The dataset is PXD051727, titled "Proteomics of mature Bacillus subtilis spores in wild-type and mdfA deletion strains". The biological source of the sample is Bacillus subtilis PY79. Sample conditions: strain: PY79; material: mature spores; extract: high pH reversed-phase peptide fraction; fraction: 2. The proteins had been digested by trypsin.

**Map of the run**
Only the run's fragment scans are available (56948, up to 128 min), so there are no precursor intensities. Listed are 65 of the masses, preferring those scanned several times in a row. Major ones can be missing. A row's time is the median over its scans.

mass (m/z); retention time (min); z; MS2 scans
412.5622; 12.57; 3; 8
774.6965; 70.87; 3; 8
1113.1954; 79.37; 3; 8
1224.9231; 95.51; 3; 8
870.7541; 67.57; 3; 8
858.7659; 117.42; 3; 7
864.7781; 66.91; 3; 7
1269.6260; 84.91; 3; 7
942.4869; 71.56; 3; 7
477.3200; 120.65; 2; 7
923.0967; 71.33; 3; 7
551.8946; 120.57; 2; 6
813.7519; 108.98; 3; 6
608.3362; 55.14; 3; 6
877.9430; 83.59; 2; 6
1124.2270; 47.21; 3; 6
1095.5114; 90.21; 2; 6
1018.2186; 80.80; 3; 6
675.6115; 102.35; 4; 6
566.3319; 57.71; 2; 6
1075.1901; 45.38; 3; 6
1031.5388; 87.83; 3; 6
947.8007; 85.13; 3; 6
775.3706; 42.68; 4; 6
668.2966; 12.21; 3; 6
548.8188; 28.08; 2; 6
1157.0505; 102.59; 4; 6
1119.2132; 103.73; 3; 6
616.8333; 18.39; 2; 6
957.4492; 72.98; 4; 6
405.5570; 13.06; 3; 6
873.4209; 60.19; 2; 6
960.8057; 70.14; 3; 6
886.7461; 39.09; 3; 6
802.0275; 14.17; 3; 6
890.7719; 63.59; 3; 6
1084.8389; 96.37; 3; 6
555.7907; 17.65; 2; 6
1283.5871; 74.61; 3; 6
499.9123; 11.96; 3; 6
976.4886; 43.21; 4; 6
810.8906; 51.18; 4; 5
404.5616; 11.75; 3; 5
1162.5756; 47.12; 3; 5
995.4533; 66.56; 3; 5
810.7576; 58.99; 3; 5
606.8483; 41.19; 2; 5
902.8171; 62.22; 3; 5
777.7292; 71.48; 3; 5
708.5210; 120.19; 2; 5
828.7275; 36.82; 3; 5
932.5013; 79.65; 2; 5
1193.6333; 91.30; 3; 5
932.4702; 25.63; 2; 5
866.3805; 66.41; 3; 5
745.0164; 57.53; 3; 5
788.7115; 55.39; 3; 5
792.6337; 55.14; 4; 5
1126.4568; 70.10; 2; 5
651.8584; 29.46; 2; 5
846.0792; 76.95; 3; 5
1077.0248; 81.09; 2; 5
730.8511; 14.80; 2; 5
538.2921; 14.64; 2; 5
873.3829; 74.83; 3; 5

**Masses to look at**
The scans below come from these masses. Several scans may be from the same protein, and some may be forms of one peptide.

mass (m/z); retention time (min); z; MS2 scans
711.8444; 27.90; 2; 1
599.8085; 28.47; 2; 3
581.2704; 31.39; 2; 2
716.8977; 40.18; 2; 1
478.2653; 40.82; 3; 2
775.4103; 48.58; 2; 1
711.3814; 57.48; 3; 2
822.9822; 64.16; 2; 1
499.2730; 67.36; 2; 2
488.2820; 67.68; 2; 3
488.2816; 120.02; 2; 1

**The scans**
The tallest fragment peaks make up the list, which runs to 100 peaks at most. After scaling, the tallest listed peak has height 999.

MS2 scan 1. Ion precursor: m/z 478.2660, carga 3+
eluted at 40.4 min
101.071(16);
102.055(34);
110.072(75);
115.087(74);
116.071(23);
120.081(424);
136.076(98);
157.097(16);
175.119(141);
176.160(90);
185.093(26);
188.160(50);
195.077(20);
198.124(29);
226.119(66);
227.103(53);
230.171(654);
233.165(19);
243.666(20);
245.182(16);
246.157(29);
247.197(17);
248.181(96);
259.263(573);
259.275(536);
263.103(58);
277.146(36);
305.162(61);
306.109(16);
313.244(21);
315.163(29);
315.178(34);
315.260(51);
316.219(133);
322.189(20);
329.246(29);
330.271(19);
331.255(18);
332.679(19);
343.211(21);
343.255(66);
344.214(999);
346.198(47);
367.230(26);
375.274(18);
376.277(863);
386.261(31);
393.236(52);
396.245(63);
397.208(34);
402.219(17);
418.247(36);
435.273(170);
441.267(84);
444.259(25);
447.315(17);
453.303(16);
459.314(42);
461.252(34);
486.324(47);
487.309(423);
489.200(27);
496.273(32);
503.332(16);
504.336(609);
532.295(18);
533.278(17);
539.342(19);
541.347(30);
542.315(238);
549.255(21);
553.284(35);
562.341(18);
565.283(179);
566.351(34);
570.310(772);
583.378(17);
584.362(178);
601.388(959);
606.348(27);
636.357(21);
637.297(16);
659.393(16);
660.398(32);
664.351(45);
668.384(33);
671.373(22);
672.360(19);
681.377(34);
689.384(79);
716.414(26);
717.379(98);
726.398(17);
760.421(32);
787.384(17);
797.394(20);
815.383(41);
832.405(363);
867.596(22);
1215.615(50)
Identified fragments: 376.277 is y1, 504.336 is y2, 601.388 is y3, 716.414 is y4, 344.214 is b1, 441.267 is b2, 570.310 is b3, 717.379 is b4, 832.405 is b5, 486.324 is y2-H2O, 487.309 is y2-NH3, 583.378 is y3-H2O, 584.362 is y3-NH3, 553.284 is b3-NH3, 815.383 is b5-NH3, 316.219 is a1, 542.315 is a3, 689.384 is a4, 198.124 is internal-PQ-CO, 226.119 is internal-PQ, 227.103 is internal-PE, 263.103 is internal-FD, 489.200 is internal-PEFD, 101.071 is Imm-Q, 102.055 is Imm-E, 120.081 is Imm-F, 230.171 is intact tag
Call: [TMT6plex]-NPEFDPQK[TMT6plex] (prob. 99%)
From: Protein-glutamine gamma-glutamyltransferase (tgl, P40746)

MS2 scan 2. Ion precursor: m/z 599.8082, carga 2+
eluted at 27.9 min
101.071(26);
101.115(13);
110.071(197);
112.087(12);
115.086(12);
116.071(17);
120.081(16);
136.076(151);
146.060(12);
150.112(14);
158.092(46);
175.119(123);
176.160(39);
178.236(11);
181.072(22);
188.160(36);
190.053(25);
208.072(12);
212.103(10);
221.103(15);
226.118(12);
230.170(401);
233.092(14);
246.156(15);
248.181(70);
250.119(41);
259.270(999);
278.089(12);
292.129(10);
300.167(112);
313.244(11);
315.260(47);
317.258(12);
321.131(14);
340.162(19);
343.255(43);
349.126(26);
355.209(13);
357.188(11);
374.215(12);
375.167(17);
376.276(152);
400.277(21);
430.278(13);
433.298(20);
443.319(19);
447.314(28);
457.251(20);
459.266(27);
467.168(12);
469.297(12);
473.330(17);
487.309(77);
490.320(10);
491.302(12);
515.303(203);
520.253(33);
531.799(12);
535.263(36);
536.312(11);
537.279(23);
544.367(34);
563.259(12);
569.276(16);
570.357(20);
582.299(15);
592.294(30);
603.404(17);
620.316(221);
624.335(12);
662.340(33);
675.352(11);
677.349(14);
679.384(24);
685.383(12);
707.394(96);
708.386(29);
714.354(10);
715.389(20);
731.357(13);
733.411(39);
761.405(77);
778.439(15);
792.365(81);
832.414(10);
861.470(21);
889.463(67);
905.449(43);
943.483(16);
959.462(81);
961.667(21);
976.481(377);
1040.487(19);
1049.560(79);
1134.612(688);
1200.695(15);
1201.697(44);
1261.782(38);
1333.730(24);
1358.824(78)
Identified fragments: 175.119 is y1, 246.156 is y2, 374.215 is y3, 537.279 is y4, 343.255 is b1, 400.277 is b2, 515.303 is b3, 662.340 is b4, 158.092 is y1-NH3, 357.188 is y3-NH3, 520.253 is y4-NH3, 620.316 is y5-CH4SO, 792.365 is y7-CH4SO, 761.405 is b5-CH4SO, 889.463 is b6-CH4SO, 315.260 is a1, 487.309 is a3, 101.071 is Imm-Q, 112.087 is Imm-R-NH3, 136.076 is Imm-Y, 230.170 is intact tag
Call: [TMT6plex]-LGDM[Oxidation]YQAR (prob. 90%)
From: tRNA (mnm(5)s(2)U34)-methyltransferase (mnmM, O34614)

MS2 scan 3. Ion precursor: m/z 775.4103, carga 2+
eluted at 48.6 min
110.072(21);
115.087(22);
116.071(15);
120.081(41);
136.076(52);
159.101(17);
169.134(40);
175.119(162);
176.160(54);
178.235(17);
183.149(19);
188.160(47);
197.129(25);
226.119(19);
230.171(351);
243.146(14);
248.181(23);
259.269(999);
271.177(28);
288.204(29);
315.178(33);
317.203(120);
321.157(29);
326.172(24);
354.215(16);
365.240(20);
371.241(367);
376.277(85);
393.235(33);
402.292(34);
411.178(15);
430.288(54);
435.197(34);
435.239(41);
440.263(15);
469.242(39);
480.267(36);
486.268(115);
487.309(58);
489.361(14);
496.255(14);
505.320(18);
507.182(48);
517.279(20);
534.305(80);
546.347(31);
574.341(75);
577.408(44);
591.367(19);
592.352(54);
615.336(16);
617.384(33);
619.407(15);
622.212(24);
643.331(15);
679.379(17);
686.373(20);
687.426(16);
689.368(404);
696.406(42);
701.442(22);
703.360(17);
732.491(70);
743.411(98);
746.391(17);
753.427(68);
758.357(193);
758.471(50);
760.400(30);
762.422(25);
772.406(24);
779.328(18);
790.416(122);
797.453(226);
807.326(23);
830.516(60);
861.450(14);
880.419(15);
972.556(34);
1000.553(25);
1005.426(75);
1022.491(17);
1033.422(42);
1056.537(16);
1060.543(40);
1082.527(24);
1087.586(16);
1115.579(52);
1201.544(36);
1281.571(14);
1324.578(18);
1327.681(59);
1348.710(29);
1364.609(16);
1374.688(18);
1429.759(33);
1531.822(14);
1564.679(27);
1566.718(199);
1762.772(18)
Identified fragments: 175.119 is y1, 288.204 is y2, 435.239 is y3, 760.400 is y6, 861.450 is y7, 317.203 is b1, 430.288 is b2, 487.309 is b3, 574.341 is b4, 689.368 is b5, 790.416 is b6, 1000.553 is b8, 1115.579 is b9, 271.177 is y2-NH3, 371.241 is y3-CH4SO, 486.268 is y4-CH4SO, 696.406 is y6-CH4SO, 797.453 is y7-CH4SO, 1056.537 is y10-CH4SO, 772.406 is b6-H2O, 402.292 is a2, 546.347 is a4, 762.422 is a6, 972.556 is a8, 1087.586 is a9, 743.411 is precursor-CH4SO++, 326.172 is internal-PIN[Deamidated], 230.171 is intact tag
Call: [TMT6plex]-SLGSN[Deamidated]TPIN[Deamidated]M[Oxidation]IR (prob. 99%)
From: Small ribosomal subunit protein uS5 (rpsE, P21467)

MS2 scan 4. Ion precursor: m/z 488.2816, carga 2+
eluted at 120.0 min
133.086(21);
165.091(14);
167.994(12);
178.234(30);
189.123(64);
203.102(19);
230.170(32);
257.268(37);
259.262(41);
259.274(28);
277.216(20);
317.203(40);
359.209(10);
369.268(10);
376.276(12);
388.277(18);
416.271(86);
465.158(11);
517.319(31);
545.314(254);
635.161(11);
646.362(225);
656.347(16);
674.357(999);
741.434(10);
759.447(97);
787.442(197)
Identified fragments: 189.123 is y2, 317.203 is b1, 416.271 is b2, 545.314 is b3, 674.357 is b4, 787.442 is b5, 656.347 is b4-H2O, 388.277 is a2, 517.319 is a3, 646.362 is a4, 759.447 is a5, 230.170 is intact tag
Call: [TMT6plex]-SVEELLG (prob. 95%)
From: Small ribosomal subunit protein uS5 (rpsE, P21467)

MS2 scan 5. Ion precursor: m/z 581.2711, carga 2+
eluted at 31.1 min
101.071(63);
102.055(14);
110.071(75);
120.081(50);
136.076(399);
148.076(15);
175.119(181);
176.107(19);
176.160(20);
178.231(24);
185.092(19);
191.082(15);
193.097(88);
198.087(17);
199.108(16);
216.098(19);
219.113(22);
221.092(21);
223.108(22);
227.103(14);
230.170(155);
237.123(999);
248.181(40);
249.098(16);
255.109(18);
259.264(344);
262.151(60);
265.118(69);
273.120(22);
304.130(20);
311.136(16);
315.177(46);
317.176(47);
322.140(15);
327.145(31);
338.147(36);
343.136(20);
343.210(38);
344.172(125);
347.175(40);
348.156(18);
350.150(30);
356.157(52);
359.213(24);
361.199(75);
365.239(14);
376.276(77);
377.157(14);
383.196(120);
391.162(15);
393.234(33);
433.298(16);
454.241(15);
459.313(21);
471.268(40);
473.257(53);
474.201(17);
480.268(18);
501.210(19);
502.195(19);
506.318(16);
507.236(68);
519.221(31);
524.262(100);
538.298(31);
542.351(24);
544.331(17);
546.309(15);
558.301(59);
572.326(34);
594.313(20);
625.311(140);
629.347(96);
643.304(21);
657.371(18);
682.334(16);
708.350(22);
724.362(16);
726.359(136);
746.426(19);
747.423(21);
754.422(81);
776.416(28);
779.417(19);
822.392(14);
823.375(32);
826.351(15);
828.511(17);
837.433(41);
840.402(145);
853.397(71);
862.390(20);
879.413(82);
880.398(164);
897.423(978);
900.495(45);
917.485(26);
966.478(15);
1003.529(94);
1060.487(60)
Identified fragments: 175.119 is y1, 361.199 is y2, 524.262 is y3, 625.311 is y4, 726.359 is y5, 840.402 is y6, 897.423 is y7, 1060.487 is y8, 265.118 is b2, 322.140 is b3, 344.172 is y2-NH3, 507.236 is y3-NH3, 708.350 is y5-H2O, 822.392 is y6-H2O, 823.375 is y6-NH3, 879.413 is y7-H2O, 880.398 is y7-NH3, 304.130 is b3-H2O, 519.221 is b5-H2O, 237.123 is a2, 193.097 is internal-YG-CO, 198.087 is internal-NT-H2O, 216.098 is internal-NT, 221.092 is internal-YG, 255.109 is internal-GNT-H2O, 273.120 is internal-GNT, 350.150 is internal-YW, 136.076 is Imm-Y
Call: TYGNTTYWR (prob. 99%)
From: Protein-glutamine gamma-glutamyltransferase (tgl, P40746)

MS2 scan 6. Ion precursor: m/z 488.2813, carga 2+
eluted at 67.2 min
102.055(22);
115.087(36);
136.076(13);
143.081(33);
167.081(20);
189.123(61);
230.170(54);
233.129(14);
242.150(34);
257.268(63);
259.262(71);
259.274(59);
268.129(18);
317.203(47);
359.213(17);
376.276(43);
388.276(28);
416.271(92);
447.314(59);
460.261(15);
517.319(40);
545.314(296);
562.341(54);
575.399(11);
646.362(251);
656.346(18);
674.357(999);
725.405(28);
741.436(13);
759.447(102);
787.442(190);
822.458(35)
The same precursor as scan 4, but 53 min earlier. Shared peaks include that scan's b1, b2, b3, b4, b5 and y2.
Identified fragments: 189.123 is y2, 317.203 is b1, 416.271 is b2, 545.314 is b3, 674.357 is b4, 787.442 is b5, 656.346 is b4-H2O, 388.276 is a2, 517.319 is a3, 646.362 is a4, 759.447 is a5, 102.055 is Imm-E, 230.170 is intact tag
Call: [TMT6plex]-SVEELLG (prob. 95%)
From: Small ribosomal subunit protein uS5 (rpsE, P21467)

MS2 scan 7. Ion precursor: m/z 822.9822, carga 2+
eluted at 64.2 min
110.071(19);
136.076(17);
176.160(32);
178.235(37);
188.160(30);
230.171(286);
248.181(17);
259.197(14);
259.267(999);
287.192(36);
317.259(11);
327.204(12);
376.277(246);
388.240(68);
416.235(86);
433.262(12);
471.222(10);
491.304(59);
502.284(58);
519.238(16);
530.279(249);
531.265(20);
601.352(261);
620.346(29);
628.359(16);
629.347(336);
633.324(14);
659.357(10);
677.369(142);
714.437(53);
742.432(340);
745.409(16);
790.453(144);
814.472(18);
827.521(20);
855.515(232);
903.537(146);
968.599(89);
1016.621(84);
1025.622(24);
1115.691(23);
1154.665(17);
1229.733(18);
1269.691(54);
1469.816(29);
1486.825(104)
Identified fragments: 376.277 is y1, 491.304 is y2, 620.346 is y3, 677.369 is y4, 790.453 is y5, 903.537 is y6, 1016.621 is y7, 1115.691 is y8, 1229.733 is y9, 287.192 is b1, 416.235 is b2, 530.279 is b3, 629.347 is b4, 742.432 is b5, 855.515 is b6, 968.599 is b7, 1025.622 is b8, 1154.665 is b9, 1269.691 is b10, 659.357 is y4-H2O, 259.197 is a1, 388.240 is a2, 502.284 is a3, 601.352 is a4, 714.437 is a5, 827.521 is a6, 814.472 is precursor-NH3++, 327.204 is internal-NVI, 230.171 is intact tag
Call: [TMT6plex]-GENVILLGEDK[TMT6plex] (prob. 99%)
From: Protein-glutamine gamma-glutamyltransferase (tgl, P40746)

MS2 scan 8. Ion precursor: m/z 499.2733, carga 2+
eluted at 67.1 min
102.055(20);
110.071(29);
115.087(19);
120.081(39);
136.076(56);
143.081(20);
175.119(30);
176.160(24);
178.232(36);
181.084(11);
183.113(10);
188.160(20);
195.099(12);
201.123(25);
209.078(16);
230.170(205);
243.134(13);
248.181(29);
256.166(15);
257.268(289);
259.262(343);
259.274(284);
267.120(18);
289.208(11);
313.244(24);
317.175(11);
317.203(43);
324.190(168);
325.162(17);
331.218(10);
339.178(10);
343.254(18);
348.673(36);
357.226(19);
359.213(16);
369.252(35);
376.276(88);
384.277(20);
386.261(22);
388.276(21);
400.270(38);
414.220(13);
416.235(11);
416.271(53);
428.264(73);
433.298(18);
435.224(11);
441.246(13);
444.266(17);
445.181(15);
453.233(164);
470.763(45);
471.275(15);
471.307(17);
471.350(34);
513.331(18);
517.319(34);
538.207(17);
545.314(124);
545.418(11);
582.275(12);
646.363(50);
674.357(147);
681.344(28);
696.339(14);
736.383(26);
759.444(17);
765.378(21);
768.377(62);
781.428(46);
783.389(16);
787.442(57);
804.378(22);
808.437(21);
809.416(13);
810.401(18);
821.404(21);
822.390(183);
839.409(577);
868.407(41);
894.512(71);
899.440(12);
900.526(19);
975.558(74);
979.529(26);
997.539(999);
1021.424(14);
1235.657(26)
Identified fragments: -
Call: not identified

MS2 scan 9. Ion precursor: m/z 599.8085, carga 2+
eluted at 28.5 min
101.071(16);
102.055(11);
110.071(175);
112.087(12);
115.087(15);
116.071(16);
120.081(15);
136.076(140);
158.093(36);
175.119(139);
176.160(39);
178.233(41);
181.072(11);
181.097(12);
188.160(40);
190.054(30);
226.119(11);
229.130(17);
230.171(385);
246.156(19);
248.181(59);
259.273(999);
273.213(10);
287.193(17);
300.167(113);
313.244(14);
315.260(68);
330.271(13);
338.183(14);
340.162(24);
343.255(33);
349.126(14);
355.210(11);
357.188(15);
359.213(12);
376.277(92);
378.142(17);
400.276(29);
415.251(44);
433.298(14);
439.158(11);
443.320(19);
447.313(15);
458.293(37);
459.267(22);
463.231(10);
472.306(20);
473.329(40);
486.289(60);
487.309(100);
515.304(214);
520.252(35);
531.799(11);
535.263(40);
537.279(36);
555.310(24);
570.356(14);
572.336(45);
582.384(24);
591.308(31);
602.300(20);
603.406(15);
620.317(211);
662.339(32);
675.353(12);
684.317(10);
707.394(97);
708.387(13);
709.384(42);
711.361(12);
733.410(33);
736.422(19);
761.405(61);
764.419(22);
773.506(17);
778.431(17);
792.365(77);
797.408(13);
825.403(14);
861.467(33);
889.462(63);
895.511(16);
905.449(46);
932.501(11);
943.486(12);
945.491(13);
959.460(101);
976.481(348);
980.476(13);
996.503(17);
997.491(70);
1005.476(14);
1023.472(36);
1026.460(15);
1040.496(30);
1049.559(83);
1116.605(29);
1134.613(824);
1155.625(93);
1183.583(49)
The same precursor as scan 2. The peaks in common include that scan's b1, b2, b3, b4, y1, y2 and y4.
Identified fragments: 175.119 is y1, 246.156 is y2, 537.279 is y4, 684.317 is y5, 343.255 is b1, 400.276 is b2, 515.304 is b3, 662.339 is b4, 825.403 is b5, 158.093 is y1-NH3, 229.130 is y2-NH3, 357.188 is y3-NH3, 520.252 is y4-NH3, 620.317 is y5-CH4SO, 792.365 is y7-CH4SO, 761.405 is b5-CH4SO, 889.462 is b6-CH4SO, 315.260 is a1, 487.309 is a3, 797.408 is a5, 101.071 is Imm-Q, 112.087 is Imm-R-NH3, 136.076 is Imm-Y, 230.171 is intact tag
Call: [TMT6plex]-LGDM[Oxidation]YQAR (prob. 90%)
From: tRNA (mnm(5)s(2)U34)-methyltransferase (mnmM, O34614)

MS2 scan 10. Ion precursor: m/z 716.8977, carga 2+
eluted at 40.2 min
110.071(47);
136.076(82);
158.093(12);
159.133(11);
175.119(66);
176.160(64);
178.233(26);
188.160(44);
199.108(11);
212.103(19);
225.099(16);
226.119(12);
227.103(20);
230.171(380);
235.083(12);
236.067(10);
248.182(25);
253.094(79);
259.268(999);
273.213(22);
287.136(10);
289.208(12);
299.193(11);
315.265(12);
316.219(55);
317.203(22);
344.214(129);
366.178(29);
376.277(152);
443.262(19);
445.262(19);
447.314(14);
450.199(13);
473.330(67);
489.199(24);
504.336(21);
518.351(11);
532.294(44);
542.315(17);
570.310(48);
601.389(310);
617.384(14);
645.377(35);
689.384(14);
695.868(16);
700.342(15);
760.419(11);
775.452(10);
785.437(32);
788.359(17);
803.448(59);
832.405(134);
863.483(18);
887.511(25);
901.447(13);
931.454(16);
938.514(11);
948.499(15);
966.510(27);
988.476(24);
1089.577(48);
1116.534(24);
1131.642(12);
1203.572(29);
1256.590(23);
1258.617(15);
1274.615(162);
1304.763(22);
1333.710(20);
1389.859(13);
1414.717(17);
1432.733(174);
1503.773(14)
Same neutral mass as scan 1, at another charge and at about the same time. Recurring here: scan 1's b1, b3, b5, y1, y2 and y3.
Identified fragments: 376.277 is y1, 504.336 is y2, 601.389 is y3, 863.483 is y5, 1089.577 is y7, 344.214 is b1, 570.310 is b3, 832.405 is b5, 316.219 is a1, 542.315 is a3, 489.199 is internal-PEFD, 230.171 is intact tag
Call: [TMT6plex]-NPEFDPQK[TMT6plex] (prob. 98%)
From: Protein-glutamine gamma-glutamyltransferase (tgl, P40746)

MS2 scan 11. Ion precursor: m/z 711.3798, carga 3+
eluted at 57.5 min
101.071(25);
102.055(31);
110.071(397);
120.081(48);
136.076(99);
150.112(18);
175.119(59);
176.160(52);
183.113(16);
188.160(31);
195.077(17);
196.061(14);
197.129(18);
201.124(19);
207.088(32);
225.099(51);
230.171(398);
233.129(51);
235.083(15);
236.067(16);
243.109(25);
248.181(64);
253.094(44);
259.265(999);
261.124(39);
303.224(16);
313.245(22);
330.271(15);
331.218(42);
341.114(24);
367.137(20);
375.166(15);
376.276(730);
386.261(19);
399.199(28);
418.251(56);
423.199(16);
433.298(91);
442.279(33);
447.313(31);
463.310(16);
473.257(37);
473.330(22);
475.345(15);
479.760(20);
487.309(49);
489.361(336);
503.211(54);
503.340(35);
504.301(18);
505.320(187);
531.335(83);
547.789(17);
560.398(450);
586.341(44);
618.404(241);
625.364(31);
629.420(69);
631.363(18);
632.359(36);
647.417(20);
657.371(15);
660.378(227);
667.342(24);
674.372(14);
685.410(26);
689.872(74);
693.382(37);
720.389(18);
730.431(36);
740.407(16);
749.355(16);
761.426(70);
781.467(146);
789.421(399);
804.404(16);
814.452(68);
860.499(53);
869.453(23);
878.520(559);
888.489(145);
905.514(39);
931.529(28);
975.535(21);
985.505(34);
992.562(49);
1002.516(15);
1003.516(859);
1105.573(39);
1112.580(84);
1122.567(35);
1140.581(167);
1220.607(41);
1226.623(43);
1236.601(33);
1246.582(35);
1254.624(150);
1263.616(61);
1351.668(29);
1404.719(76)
Identified fragments: 376.276 is y1, 505.320 is y2, 618.404 is y3, 781.467 is y4, 878.520 is y5, 992.562 is y6, 331.218 is b1, 418.251 is b2, 531.335 is b3, 660.378 is b4, 789.421 is b5, 888.489 is b6, 1003.516 is b7, 1140.581 is b8, 1254.624 is b9, 1351.668 is b10, 487.309 is y2-H2O, 975.535 is y6-NH3, 985.505 is b7-H2O, 1122.567 is b8-H2O, 1236.601 is b9-H2O, 749.355 is b11-NH3++, 303.224 is a1, 503.340 is a3, 761.426 is a5, 860.499 is a6, 1112.580 is a8, 1226.623 is a9, 183.113 is internal-SL-H2O, 201.124 is internal-SL, 225.099 is internal-DH-CO, 233.129 is internal-PY-CO, 253.094 is internal-DH, 261.124 is internal-PY, 367.137 is internal-DHN, 375.166 is internal-NPY, 102.055 is Imm-E, 110.071 is Imm-H, 136.076 is Imm-Y, 230.171 is intact tag
Call: [TMT6plex]-TSLEEVDHNPYLEK[TMT6plex] (prob. 99%)
From: Deoxyadenosine/deoxycytidine kinase (dck, P37529)

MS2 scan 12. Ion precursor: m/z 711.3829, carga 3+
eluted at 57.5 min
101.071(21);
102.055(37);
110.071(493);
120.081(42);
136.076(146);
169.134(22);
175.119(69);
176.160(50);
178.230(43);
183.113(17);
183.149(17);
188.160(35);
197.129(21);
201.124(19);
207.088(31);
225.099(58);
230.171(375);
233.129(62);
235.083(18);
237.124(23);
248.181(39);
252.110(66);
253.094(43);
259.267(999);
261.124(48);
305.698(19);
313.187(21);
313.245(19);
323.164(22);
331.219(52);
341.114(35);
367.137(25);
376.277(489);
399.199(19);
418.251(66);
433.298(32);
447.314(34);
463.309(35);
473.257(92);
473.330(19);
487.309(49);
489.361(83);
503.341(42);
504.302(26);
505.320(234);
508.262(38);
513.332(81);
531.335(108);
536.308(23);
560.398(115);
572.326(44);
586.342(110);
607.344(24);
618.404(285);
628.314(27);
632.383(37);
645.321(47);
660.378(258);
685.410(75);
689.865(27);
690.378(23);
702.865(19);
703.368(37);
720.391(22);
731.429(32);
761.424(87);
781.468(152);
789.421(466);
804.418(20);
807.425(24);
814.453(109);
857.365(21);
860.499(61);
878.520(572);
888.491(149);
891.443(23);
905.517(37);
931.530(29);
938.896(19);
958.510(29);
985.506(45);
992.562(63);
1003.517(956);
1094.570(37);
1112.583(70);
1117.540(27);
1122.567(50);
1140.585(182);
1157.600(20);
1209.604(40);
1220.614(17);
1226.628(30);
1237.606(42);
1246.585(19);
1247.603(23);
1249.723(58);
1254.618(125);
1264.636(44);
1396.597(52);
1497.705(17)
Same precursor as scan 11 and at about the same time. Shared peaks include scan 11's b8, b9, y1, y2, y3, y4, y5 and y6.
Identified fragments: 376.277 is y1, 505.320 is y2, 618.404 is y3, 781.468 is y4, 878.520 is y5, 992.562 is y6, 331.219 is b1, 418.251 is b2, 531.335 is b3, 660.378 is b4, 789.421 is b5, 888.491 is b6, 1003.517 is b7, 1140.585 is b8, 1254.618 is b9, 487.309 is y2-H2O, 985.506 is b7-H2O, 1122.567 is b8-H2O, 1497.705 is b11-NH3, 503.341 is a3, 632.383 is a4, 761.424 is a5, 860.499 is a6, 1112.583 is a8, 1226.628 is a9, 183.113 is internal-SL-H2O, 201.124 is internal-SL, 225.099 is internal-DH-CO, 233.129 is internal-PY-CO, 252.110 is internal-HN, 253.094 is internal-DH, 261.124 is internal-PY, 367.137 is internal-DHN, 102.055 is Imm-E, 110.071 is Imm-H, 136.076 is Imm-Y, 230.171 is intact tag
Call: [TMT6plex]-TSLEEVDHNPYLEK[TMT6plex] (prob. 99%)
From: Deoxyadenosine/deoxycytidine kinase (dck, P37529)

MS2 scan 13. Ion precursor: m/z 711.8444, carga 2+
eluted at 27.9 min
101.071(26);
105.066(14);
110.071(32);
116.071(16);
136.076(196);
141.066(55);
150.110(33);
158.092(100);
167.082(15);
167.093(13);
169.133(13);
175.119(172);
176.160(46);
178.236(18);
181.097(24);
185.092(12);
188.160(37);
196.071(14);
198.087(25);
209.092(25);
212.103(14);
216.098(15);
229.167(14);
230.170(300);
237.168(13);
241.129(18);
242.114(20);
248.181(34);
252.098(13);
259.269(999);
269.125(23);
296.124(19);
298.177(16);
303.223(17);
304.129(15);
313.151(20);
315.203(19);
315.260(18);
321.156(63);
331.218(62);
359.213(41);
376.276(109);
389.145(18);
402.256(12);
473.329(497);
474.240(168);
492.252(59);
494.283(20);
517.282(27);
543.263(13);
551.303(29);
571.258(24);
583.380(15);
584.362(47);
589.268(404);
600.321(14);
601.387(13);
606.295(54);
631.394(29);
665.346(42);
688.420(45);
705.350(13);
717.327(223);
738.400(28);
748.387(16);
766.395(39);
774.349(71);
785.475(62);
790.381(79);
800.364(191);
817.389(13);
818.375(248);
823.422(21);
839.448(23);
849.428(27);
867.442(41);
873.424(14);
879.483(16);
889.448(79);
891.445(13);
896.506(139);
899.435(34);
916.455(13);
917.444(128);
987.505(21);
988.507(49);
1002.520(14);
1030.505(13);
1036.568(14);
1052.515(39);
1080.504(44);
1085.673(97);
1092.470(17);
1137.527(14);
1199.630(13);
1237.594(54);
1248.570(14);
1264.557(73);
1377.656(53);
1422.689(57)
Identified fragments: 175.119 is y1, 1092.470 is y8, 331.218 is b1, 494.283 is b2, 551.303 is b3, 665.346 is b4, 766.395 is b5, 867.442 is b6, 1030.505 is b7, 1248.570 is b8, 158.092 is y1-NH3, 748.387 is b5-H2O, 849.428 is b6-H2O, 303.223 is a1, 738.400 is a5, 839.448 is a6, 1422.689 is precursor, 136.076 is Imm-Y, 230.170 is intact tag
Call: [TMT6plex]-TYGNTTYW[Dioxidation]R (prob. 40%); alternatively something unlisted (prob. 60%)
From: Protein-glutamine gamma-glutamyltransferase (tgl, P40746), if the peptide is right

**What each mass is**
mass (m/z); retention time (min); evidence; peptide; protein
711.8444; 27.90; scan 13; [TMT6plex]-TYGNTTYW[Dioxidation]R (only a guess); tgl, if the peptide is right
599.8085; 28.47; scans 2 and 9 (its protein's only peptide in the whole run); [TMT6plex]-LGDM[Oxidation]YQAR; mnmM (rests on one peptide)
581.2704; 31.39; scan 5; TYGNTTYWR; tgl
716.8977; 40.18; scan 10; [TMT6plex]-NPEFDPQK[TMT6plex]; tgl
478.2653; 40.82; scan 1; [TMT6plex]-NPEFDPQK[TMT6plex]; tgl
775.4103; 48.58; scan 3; [TMT6plex]-SLGSN[Deamidated]TPIN[Deamidated]M[Oxidation]IR; rpsE
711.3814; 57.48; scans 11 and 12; [TMT6plex]-TSLEEVDHNPYLEK[TMT6plex]; dck
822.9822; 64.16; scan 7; [TMT6plex]-GENVILLGEDK[TMT6plex]; tgl
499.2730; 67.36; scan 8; not assigned; -
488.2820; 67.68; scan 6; [TMT6plex]-SVEELLG; rpsE
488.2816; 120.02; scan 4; [TMT6plex]-SVEELLG; rpsE

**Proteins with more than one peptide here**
- Scans 1, 5, 7 and 10: 3 peptides of Protein-glutamine gamma-glutamyltransferase (tgl, P40746). These scans cover residues 75-83, 174-181 and 186-196 of its 245 residues. Scan 13 may belong here too.
- Scans 3, 4 and 6: 2 peptides of Small ribosomal subunit protein uS5 (rpsE, P21467). These scans cover residues 127-138 and 160-166 of its 166 residues.